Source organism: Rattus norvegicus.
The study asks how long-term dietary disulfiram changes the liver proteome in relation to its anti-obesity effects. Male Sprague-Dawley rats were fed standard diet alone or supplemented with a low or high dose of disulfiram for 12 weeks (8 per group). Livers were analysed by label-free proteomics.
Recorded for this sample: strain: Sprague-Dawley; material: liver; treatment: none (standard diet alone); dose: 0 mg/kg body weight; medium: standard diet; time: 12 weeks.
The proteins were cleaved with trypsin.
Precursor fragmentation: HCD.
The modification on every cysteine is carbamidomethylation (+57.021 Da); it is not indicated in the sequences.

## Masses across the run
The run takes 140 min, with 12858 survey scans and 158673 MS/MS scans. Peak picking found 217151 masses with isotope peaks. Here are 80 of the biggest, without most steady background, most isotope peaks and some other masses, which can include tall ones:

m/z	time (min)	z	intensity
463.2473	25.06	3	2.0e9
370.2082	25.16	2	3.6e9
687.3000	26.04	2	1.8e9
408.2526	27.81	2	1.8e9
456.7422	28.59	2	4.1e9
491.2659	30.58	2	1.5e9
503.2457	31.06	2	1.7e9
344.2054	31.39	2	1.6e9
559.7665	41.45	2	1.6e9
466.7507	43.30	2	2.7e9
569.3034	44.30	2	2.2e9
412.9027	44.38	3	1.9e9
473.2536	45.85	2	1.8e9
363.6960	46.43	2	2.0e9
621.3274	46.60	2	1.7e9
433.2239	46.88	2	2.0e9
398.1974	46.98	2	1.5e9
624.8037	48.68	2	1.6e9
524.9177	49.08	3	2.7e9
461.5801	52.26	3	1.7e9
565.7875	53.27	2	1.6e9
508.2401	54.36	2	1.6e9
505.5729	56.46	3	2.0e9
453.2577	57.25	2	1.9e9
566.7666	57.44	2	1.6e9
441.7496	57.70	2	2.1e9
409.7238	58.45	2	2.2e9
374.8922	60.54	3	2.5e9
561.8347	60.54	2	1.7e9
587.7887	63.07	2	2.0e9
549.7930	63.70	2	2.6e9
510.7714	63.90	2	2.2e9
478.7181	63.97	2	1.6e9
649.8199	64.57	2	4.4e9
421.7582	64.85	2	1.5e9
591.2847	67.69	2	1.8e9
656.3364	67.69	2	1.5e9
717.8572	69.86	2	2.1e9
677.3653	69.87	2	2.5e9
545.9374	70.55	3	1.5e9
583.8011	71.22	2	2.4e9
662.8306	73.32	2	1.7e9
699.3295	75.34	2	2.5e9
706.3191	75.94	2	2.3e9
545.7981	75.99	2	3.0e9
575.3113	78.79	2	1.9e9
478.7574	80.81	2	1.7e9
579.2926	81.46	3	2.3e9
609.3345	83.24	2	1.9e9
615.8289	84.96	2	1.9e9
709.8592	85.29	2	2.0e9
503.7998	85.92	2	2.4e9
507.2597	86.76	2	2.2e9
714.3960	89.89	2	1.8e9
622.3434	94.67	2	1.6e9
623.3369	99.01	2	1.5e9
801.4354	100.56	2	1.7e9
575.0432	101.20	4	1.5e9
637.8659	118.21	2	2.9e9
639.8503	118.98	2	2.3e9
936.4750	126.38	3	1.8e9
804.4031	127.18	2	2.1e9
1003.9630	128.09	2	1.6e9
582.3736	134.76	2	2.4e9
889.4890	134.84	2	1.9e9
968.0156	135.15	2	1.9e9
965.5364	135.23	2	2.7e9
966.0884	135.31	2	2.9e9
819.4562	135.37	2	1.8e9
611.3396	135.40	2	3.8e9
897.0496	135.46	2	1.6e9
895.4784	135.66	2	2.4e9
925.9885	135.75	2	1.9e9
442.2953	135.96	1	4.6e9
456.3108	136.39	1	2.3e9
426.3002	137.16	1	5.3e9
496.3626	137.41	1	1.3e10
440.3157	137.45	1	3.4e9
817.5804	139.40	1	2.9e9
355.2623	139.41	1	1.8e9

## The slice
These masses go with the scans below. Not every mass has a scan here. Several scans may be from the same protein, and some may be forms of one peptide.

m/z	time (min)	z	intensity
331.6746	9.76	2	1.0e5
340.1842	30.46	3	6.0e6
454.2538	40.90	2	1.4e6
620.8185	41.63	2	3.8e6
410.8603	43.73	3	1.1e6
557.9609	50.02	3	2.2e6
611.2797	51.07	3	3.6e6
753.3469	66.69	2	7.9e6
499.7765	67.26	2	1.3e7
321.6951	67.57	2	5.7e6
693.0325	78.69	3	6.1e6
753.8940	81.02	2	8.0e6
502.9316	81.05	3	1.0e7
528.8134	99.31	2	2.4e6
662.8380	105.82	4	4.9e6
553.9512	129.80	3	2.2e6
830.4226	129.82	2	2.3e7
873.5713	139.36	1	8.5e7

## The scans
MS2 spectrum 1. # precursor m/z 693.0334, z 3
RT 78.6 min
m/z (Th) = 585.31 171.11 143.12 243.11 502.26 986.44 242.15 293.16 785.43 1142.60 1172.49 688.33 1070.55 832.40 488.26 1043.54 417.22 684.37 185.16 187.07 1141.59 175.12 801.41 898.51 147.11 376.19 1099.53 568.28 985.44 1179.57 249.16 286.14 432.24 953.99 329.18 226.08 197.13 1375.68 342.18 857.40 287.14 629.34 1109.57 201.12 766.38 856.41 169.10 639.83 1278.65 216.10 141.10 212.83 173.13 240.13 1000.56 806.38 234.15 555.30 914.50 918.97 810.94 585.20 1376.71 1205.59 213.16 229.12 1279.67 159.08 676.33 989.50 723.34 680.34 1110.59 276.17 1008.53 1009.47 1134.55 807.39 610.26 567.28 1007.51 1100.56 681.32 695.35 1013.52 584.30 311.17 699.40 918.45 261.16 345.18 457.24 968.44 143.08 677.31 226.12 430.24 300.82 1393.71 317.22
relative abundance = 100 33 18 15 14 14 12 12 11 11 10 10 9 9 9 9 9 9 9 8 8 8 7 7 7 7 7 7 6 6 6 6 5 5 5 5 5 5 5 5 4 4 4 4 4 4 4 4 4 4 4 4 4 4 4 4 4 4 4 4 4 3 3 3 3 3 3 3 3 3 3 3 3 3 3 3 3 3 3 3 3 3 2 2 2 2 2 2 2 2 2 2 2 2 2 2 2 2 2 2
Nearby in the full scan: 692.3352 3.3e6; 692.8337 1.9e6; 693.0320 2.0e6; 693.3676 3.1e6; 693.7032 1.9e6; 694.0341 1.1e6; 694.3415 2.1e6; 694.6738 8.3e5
Assignment: VAASQLTQHAGDLTVPAGGQR [99%]
Annotated peaks: 141.10: int PA-CO, 143.08: int AA, 143.12: a2, 159.08: int AS, 169.10: int PA, 171.11: b2, 173.13: int TV-CO, 175.12: y1, 197.13: int VP, 201.12: int TV, 216.10: int SQ, 226.12: int PAG, 229.12: int DL, 242.15: b3, 243.11: int GGQ, 286.14: int GDL, 293.16: y6^2, 311.17: b4-H2O, 329.18: b4, 417.22: y4, 457.24: b5, 488.26: y5, 568.28: y6-NH3, 585.31: y6, 639.83: y13^2, 684.37: y7, 695.35: y14-NH3^2, 785.43: y8, 810.94: y16^2, 898.51: y9, 953.99: y19^2, 989.50: y20^2, 1007.51: b10, 1013.52: y10, 1070.55: y11, 1141.59: y12, 1142.60: y12 isotope, 1179.57: b12, 1278.65: y13, 1375.68: b14-H2O, 1393.71: b14

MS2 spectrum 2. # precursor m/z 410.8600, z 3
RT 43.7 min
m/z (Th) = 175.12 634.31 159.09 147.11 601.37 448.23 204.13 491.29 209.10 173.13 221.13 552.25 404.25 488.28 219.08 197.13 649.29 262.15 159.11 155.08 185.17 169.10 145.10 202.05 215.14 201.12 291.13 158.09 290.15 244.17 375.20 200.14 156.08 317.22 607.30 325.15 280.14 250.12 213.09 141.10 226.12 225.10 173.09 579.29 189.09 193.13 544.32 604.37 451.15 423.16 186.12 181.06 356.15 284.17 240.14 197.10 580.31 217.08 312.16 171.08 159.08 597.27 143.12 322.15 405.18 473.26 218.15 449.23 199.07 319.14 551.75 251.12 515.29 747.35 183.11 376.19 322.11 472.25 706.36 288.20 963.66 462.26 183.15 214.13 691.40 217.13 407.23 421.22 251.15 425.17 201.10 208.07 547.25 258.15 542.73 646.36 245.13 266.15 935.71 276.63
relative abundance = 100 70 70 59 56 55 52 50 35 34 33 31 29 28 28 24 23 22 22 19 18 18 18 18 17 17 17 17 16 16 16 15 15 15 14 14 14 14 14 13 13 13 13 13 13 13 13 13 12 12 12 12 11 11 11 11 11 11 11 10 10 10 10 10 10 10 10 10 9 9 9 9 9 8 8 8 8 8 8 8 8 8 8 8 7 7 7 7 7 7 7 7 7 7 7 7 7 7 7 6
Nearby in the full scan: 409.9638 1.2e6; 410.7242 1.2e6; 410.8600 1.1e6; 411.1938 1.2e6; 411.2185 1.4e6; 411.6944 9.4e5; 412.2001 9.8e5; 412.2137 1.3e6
Assignment: KEDSHWWSR [90%]
Annotated peaks: 158.09: y1-NH3, 159.09: immonium W, 175.12: y1, 240.14: b2-H2O, 245.13: y2-NH3, 258.15: b2, 262.15: y2, 325.15: y7^3, 356.15: b3-NH3, 448.23: y3, 542.73: y8-H2O^2, 551.75: y8^2, 597.27: b5, 634.31: y4

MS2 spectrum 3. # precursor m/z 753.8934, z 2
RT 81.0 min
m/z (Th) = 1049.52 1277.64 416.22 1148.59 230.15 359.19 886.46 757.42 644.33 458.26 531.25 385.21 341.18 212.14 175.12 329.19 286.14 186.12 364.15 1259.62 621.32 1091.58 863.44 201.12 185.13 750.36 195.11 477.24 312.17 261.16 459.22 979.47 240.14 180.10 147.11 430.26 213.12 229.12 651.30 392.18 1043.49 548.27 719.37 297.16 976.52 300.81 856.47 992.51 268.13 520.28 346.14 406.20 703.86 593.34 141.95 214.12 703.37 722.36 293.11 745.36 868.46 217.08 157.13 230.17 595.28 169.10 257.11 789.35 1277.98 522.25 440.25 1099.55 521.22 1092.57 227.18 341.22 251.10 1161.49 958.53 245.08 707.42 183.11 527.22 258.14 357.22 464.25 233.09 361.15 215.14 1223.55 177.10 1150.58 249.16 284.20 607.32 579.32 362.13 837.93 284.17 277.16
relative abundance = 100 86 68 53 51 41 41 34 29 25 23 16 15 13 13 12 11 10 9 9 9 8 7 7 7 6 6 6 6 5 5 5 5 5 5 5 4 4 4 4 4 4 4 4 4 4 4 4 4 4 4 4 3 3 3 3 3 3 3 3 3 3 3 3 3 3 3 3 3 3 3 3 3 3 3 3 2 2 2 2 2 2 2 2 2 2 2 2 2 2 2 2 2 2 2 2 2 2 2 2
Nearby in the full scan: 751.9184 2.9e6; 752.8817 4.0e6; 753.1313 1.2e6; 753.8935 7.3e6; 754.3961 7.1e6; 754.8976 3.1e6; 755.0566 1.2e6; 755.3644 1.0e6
Assignment: TKEVYELLDSPGR [99%]
Annotated peaks: 175.12: y1, 201.12: int EV-CO, 212.14: b2-H2O, 213.12: b2-NH3, 227.18: int LL, 229.12: int EV, 230.15: b2, 240.14: int KE-H2O, 258.14: int KE, 293.11: int YE, 312.17: y3-NH3, 329.19: y3, 341.18: b3-H2O, 357.22: int KEV, 359.19: b3, 392.18: int EVY, 406.20: int YEL, 416.22: y4, 430.26: a4, 440.25: b4-H2O, 458.26: b4, 520.28: int KEVY, 521.22: int EVYE, 531.25: y5, 621.32: b5, 644.33: y6, 703.37: y12^2, 750.36: b6, 757.42: y7, 863.44: b7, 868.46: y8-H2O, 886.46: y8, 958.53: b8-H2O, 976.52: b8, 1049.52: y9, 1148.59: y10, 1259.62: y11-H2O, 1277.64: y11

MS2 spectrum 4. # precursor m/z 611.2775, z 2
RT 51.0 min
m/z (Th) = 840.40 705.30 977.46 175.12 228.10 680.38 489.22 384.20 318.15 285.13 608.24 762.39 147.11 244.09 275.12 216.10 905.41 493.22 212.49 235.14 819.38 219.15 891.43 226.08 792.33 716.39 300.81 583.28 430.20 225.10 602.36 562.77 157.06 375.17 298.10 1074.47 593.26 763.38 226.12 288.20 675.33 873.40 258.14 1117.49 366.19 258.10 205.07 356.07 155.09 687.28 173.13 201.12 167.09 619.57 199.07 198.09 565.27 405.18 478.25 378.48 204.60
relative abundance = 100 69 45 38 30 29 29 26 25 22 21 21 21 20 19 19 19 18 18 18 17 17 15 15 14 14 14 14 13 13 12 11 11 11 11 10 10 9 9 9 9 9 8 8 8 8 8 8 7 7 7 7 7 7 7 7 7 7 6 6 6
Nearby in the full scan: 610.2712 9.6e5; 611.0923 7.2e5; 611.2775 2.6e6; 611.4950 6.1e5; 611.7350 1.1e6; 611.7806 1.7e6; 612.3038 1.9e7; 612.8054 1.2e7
Assignment: NESECLSNIR [85%]
Annotated peaks: 175.12: y1, 216.10: a2, 226.08: b2-H2O, 244.09: b2, 288.20: y2, 602.36: y5, 762.39: y6, 891.43: y7
Likely also present: LGM[Oxidation]LSPDGTCR [z=2] - 318.15: b3, 493.22: y4, 608.24: y5, 705.30: y6, 792.33: y7, 905.41: y8

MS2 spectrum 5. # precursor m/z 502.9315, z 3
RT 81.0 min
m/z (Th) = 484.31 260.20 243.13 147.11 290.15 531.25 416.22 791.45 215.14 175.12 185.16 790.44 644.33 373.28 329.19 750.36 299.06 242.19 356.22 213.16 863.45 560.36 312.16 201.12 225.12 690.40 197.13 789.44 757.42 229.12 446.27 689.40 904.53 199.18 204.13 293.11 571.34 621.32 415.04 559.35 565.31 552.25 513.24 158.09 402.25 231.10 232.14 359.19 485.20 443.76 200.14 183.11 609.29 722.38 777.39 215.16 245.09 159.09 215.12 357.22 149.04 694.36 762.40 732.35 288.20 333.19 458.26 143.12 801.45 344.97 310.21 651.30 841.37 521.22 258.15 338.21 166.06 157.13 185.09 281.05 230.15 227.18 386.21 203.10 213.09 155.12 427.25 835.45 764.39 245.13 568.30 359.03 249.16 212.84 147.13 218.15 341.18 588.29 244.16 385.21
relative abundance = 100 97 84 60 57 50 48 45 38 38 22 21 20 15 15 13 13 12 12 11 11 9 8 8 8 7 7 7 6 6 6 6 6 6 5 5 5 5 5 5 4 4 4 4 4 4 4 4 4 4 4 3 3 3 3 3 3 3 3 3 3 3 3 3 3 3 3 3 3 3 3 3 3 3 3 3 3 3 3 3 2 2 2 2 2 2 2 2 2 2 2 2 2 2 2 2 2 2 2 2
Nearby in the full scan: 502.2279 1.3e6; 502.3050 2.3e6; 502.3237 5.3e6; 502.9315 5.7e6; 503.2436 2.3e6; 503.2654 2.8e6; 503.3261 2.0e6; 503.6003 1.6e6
The same neutral mass as scan 3, in a different charge state and at about the same time. Shared peaks include that scan's b6, b7, y1, y3, y4, y5, y6 and y7.
Assignment: TKEVYELLDSPGR [99%]
Annotated peaks: 158.09: y1-NH3, 175.12: y1, 215.12: y2-NH3, 230.15: b2, 232.14: y2, 312.16: y3-NH3, 329.19: y3, 338.21: int ELL-H2O, 341.18: b3-H2O, 356.22: int ELL, 359.19: b3, 416.22: y4, 458.26: b4, 513.24: y5-H2O, 521.22: int EVYE, 531.25: y5, 621.32: b5, 644.33: y6, 694.36: y12-H2O^2, 732.35: b6-H2O, 750.36: b6, 757.42: y7, 835.45: a7, 863.45: b7

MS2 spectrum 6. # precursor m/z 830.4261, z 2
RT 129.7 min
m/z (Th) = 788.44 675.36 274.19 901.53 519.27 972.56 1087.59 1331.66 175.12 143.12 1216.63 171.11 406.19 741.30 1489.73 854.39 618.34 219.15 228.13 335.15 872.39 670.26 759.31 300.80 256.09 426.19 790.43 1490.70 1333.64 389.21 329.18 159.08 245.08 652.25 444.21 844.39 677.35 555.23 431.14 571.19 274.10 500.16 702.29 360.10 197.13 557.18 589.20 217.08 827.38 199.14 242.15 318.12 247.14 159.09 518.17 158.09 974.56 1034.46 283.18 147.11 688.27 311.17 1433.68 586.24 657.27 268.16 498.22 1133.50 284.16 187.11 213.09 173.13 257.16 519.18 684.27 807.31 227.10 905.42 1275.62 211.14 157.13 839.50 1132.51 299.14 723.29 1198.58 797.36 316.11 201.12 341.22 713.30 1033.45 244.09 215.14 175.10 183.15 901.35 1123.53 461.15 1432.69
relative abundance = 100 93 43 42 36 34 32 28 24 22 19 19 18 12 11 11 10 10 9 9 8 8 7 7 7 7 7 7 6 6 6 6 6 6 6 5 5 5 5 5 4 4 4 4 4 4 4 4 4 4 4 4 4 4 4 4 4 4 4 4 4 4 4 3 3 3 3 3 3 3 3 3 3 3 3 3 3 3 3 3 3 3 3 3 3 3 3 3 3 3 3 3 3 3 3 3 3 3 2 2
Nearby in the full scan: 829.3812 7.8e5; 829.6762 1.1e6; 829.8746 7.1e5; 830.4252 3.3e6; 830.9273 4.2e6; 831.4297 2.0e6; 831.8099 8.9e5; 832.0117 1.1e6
Assignment: GLGTDEDAIIGVLACR [99%]
Annotated peaks: 143.12: a2, 158.09: y1-NH3, 159.08: int GT, 171.11: b2, 175.12: y1, 217.08: int TD, 228.13: b3, 245.08: int DE, 256.09: int GTD-H2O, 274.10: int GTD, 311.17: b4-H2O, 316.11: int EDA, 318.12: y2-NH3, 329.18: b4, 335.15: y2, 341.22: int GVLA, 360.10: int DED, 406.19: y3, 426.19: b5-H2O, 444.21: b5, 461.15: int TDED, 519.27: y4, 555.23: b6-H2O, 618.34: y5, 670.26: b7-H2O, 675.36: y6, 688.27: b7, 741.30: b8-H2O, 759.31: b8, 788.44: y7, 854.39: b9-H2O, 872.39: b9, 901.53: y8, 972.56: y9, 1087.59: y10, 1216.63: y11, 1331.66: y12, 1489.73: y14

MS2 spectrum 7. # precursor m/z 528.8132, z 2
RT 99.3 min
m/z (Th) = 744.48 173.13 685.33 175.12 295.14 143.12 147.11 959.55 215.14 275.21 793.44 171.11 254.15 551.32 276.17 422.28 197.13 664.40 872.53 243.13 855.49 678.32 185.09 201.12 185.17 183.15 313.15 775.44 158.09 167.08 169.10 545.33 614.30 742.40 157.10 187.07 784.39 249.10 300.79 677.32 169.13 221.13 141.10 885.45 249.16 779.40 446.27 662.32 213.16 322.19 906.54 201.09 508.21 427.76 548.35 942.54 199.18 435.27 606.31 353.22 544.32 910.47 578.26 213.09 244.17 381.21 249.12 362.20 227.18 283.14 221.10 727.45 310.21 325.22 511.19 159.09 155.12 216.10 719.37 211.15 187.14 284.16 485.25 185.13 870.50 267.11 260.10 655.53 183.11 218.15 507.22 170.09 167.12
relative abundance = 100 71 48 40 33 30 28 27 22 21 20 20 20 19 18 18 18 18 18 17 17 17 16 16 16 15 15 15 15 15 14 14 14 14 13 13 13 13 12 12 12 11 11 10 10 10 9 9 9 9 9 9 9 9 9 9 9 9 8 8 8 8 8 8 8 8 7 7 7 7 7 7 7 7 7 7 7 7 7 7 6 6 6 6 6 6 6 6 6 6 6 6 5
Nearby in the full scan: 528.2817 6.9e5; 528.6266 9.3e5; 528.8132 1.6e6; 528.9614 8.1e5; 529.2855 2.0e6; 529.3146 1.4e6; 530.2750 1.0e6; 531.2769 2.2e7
Assignment: PSQPVLLFR [99%]
Annotated peaks: 157.10: a2, 158.09: y1-NH3, 167.08: b2-H2O, 175.12: y1, 185.09: b2, 295.14: b3-H2O, 310.21: int PVL, 313.15: b3, 322.19: y2, 435.27: y3, 548.35: y4, 727.45: y6-NH3, 744.48: y6, 872.53: y7, 942.54: y8-NH3, 959.55: y8

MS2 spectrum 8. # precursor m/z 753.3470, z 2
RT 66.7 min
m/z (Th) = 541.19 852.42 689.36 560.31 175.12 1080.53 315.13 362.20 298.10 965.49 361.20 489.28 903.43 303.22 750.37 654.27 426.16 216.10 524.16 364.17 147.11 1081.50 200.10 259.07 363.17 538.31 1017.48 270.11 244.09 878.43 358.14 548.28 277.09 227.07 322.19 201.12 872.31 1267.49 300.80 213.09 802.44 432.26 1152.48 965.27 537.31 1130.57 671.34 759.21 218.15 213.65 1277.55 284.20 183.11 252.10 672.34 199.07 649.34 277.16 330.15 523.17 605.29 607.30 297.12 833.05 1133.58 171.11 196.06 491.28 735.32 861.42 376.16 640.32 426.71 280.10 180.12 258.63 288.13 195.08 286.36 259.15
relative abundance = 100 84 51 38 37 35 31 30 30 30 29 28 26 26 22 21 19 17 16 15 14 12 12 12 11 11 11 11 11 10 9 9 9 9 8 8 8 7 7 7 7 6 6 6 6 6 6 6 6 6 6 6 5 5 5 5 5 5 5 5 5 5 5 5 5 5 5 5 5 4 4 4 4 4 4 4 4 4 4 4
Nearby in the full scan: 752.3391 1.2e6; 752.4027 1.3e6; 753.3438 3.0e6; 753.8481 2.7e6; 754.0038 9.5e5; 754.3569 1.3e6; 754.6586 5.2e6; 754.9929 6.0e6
Assignment: [Gln->pyro-Glu]-QDAQDLYEAGEKR [99%]
Annotated peaks: 175.12: y1, 199.07: a2, 200.10: int AQ, 216.10: int QD-CO, 227.07: b2, 244.09: int QD, 270.11: a3, 280.10: b3-H2O, 298.10: b3, 303.22: y2, 315.13: int DAQ, 426.16: b4, 426.71: y7^2, 432.26: y3, 489.28: y4, 523.17: b5-H2O, 524.16: b5-NH3, 541.19: b5, 560.31: y5, 640.32: y11^2, 654.27: b6, 671.34: y6-H2O, 672.34: y6-NH3, 689.36: y6, 852.42: y7, 965.49: y8, 1080.53: y9

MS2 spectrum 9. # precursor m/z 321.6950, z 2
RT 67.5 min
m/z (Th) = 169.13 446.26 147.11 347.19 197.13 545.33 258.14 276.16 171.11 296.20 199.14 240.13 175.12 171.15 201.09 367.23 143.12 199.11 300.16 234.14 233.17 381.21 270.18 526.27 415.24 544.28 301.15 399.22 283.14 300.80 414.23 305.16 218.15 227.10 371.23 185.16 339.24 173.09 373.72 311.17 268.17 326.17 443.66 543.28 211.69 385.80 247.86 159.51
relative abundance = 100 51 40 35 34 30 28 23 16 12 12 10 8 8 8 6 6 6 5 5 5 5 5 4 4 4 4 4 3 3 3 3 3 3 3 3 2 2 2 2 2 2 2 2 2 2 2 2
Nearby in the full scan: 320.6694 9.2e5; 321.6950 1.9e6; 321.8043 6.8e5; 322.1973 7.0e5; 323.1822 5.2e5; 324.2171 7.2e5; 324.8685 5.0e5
Assignment: GLPVSLG [45%] / GIPVSLG [10%]
Annotated peaks (best match): 143.12: a2, 171.11: b2, 258.14: y3-H2O, 268.17: b3, 276.16: y3, 367.23: b4

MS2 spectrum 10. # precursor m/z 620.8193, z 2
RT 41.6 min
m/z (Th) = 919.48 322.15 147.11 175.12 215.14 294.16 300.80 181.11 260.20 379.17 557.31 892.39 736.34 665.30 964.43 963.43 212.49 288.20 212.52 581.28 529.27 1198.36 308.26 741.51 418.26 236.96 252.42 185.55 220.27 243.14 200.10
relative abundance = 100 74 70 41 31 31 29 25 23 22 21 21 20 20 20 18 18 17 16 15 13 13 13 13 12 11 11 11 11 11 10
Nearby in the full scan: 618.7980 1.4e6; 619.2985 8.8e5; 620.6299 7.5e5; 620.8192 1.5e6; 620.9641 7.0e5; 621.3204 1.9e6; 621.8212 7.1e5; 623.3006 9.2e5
Assignment: [Acetyl]-AAHGGSAAASSALK [99%]
Annotated peaks: 147.11: y1, 260.20: y2, 294.16: a3, 322.15: b3, 379.17: b4, 418.26: y4, 665.30: b8, 736.34: b9, 892.39: b11-H2O, 919.48: y11, 963.43: b12-H2O, 964.43: b12-H2O isotope

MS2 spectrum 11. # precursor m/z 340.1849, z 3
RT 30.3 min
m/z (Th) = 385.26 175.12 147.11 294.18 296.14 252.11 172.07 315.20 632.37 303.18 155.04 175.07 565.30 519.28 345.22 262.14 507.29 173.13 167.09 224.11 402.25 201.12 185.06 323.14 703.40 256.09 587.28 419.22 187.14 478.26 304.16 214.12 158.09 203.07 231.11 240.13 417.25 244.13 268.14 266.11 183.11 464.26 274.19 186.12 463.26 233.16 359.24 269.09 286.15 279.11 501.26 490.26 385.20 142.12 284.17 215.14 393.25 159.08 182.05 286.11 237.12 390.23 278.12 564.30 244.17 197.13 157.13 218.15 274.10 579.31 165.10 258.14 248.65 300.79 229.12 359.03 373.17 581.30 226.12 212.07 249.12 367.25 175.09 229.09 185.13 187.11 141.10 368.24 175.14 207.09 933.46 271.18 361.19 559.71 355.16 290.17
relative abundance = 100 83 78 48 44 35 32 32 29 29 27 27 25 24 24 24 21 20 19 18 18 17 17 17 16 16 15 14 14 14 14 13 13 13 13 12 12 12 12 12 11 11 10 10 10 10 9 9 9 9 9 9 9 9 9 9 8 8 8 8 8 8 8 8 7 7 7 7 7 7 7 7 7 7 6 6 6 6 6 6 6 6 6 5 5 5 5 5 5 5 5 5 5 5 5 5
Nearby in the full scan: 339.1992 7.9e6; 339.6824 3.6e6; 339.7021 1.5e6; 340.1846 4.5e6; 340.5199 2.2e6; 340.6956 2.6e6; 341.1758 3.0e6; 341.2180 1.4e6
Assignment: LDSALEKDK [99%]
Annotated peaks: 147.11: y1, 187.11: y3-NH3^2, 201.12: a2, 229.12: b2, 244.13: y2-H2O, 262.14: y2, 390.23: y3, 501.26: y4-H2O, 519.28: y4, 703.40: y6

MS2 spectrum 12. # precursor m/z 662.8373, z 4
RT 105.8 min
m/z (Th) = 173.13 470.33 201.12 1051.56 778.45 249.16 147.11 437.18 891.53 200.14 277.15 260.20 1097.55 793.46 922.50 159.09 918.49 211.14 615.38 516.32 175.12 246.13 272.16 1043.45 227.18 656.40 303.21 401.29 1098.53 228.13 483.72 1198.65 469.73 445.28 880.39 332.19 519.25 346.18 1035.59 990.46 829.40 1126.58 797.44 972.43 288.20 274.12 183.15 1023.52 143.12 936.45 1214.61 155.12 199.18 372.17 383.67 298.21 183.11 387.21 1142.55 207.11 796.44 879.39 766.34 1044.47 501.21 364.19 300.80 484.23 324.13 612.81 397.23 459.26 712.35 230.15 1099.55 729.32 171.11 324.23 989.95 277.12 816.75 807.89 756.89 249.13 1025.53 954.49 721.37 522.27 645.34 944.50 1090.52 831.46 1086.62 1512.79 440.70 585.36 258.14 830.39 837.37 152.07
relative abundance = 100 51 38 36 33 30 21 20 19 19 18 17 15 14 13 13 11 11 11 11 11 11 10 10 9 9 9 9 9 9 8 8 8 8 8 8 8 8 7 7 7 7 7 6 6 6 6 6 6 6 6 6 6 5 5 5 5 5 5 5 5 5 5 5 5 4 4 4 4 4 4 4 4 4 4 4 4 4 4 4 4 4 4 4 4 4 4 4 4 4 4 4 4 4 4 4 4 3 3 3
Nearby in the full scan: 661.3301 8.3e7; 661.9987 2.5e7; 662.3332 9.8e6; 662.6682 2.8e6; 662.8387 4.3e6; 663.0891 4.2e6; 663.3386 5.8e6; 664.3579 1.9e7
Assignment: TVAYHEAGHAVAGWYLEHADPLLK [99%]
Annotated peaks: 147.11: y1, 159.09: immonium W, 173.13: a2, 183.11: b2-H2O, 201.12: b2, 228.13: int VAG, 260.20: y2, 272.16: b3, 372.17: int AYH, 397.23: y7^2, 470.33: y4, 483.72: b9^2, 484.23: b14^3, 501.21: int AYHE, 519.25: b10^2, 585.36: y5, 612.81: y22^4, 656.40: y6, 721.37: y12^2, 756.89: y13^2, 793.46: y7, 816.75: y22^3, 829.40: b8, 922.50: y8, 1035.59: y9, 1198.65: y10, 1512.79: y13

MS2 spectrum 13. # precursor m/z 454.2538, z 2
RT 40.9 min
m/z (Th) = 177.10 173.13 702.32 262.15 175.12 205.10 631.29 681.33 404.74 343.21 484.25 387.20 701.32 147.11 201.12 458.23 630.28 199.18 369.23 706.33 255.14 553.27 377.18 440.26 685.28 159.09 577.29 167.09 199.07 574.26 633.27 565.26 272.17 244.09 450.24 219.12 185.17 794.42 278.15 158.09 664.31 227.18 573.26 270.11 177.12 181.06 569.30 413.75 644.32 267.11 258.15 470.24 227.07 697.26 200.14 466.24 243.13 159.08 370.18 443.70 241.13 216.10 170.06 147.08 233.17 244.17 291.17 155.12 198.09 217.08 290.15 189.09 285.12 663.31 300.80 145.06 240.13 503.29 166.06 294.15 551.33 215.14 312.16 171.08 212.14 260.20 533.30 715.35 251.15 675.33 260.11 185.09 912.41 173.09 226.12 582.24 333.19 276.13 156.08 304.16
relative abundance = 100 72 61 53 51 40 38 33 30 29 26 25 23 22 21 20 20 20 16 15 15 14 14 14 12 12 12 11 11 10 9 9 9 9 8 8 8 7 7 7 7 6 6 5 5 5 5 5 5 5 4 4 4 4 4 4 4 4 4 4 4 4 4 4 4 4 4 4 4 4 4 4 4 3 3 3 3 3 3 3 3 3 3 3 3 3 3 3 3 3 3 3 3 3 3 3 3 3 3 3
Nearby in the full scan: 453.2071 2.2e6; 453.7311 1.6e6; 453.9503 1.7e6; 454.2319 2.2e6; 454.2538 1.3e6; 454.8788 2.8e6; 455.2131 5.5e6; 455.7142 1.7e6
Assignment: LLQSQYR [80%] / LLQSYQR [5%]
Annotated peaks (best match): 158.09: y1-NH3, 175.12: y1, 199.18: a2, 227.18: b2, 466.24: y3, 553.27: y4, 664.31: y5-NH3, 681.33: y5, 794.42: y6

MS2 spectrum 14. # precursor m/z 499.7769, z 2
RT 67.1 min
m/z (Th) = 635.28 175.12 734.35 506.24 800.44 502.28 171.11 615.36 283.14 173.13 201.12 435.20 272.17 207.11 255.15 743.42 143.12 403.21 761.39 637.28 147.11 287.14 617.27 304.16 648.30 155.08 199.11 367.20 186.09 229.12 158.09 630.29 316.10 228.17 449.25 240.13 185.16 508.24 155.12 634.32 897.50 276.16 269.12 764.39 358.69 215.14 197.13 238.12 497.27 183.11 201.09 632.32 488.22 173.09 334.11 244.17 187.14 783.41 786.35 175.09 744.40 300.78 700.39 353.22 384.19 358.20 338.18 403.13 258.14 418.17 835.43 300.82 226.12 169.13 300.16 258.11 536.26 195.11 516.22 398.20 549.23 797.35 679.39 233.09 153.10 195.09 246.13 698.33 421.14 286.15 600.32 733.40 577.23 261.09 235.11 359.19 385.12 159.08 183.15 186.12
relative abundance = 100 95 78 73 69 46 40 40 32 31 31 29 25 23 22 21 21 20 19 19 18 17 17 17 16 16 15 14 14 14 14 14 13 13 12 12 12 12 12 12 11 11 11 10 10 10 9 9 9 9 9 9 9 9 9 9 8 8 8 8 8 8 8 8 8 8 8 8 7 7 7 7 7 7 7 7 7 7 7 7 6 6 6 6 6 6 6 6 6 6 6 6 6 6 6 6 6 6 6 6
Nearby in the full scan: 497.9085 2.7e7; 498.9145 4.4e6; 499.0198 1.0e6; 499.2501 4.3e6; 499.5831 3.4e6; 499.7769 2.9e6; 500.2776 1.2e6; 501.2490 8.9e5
Assignment: TPGQIVMPR [99%]
Annotated peaks: 158.09: y1-NH3, 171.11: a2, 175.12: y1, 199.11: b2, 238.12: b3-H2O, 255.15: y2-NH3, 272.17: y2, 283.14: int PGQ, 384.19: b4, 403.21: y3, 449.25: y8^2, 497.27: b5, 502.28: y4, 615.36: y5, 743.42: y6, 783.41: y7-NH3, 800.44: y7, 897.50: y8
Likely also present: VKEGM[Oxidation]SIVEAMER [z=3] - 228.17: b2, 304.16: y2, 435.20: y3, 506.24: y4, 635.28: y5, 648.30: b6, 734.35: y6, 761.39: b7

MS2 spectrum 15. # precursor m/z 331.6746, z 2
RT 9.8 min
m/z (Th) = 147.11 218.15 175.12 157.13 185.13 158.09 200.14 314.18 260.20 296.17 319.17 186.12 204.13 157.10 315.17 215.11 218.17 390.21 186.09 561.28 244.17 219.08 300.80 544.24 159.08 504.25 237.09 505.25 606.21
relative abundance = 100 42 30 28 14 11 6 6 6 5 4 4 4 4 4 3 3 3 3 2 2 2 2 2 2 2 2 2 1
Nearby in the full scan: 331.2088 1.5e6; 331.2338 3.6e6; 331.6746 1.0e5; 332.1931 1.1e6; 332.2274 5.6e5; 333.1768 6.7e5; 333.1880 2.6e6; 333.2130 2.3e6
Assignment: unassigned

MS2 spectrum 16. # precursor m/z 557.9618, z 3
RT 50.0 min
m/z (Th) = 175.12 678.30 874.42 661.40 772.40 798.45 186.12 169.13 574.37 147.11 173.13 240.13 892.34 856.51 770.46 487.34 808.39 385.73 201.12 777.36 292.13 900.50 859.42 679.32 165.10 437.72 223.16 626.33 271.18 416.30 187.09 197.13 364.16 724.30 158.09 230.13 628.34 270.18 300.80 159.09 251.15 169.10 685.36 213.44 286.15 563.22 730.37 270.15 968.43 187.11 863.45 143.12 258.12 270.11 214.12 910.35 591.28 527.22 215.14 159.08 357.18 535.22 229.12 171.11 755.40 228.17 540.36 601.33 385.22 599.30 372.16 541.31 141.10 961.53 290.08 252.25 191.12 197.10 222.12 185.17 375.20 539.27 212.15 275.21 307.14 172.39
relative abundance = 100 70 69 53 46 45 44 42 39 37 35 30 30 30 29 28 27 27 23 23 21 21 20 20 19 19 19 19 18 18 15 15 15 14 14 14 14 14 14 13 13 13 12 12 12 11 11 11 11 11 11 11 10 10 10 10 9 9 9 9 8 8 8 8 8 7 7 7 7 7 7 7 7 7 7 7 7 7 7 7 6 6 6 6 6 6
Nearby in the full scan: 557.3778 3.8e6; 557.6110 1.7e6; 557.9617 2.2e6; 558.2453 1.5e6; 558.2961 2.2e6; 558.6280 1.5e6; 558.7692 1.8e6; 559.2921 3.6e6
Assignment: RLDKDGIPVSSEAER [99%]
Annotated peaks: 158.09: y1-NH3, 175.12: y1, 286.15: y2-H2O, 357.18: y3-H2O, 375.20: y3, 385.22: b3, 437.72: y8^2, 541.31: b10^2, 591.28: y5, 628.34: b5, 678.30: y6, 685.36: b6, 770.46: a7, 777.36: y7, 798.45: b7, 874.42: y8

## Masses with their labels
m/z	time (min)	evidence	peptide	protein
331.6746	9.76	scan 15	unknown	-
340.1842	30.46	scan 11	LDSALEKDK	Afg3l2
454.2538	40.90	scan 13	LLQSQYR (uncertain)	Arhgef7, if the peptide is right
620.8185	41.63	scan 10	[Acetyl]-AAHGGSAAASSALK	Ubxn7
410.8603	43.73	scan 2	KEDSHWWSR	Afg3l2
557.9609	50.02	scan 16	RLDKDGIPVSSEAER	Ergic3
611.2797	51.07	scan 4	NESECLSNIR	Arhgef7
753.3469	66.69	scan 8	[Gln->pyro-Glu]-QDAQDLYEAGEKR	Anxa4
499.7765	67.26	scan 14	TPGQIVMPR	Itpa
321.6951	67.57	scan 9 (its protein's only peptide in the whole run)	GLPVSLG (only a guess)	Nup35, if the peptide is right (rests on one peptide)
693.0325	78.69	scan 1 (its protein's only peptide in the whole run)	VAASQLTQHAGDLTVPAGGQR	Arfip1 (rests on one peptide)
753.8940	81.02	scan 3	TKEVYELLDSPGR	Paics
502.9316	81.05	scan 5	TKEVYELLDSPGR	Paics
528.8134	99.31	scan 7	PSQPVLLFR	Itpa
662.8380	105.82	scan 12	TVAYHEAGHAVAGWYLEHADPLLK	Afg3l2
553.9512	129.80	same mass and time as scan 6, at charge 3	GLGTDEDAIIGVLACR	Anxa4
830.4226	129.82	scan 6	GLGTDEDAIIGVLACR	Anxa4
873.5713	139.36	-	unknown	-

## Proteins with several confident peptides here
- Scans 2, 11 and 12: 3 peptides of AFG3 like matrix AAA peptidase subunit 2 (Afg3l2, F1LN92). These scans cover residues 121-129, 495-503 and 569-592 of its 802 residues.
- Scans 6 and 8: 2 peptides of Annexin A4 (Anxa4, P55260). These scans cover residues 29-44 and 173-185 of its 319 residues.
- Scans 7 and 14: 2 peptides of Inosine triphosphate pyrophosphatase (Itpa, D3ZW55). These scans cover residues 125-133 and 136-144 of its 198 residues.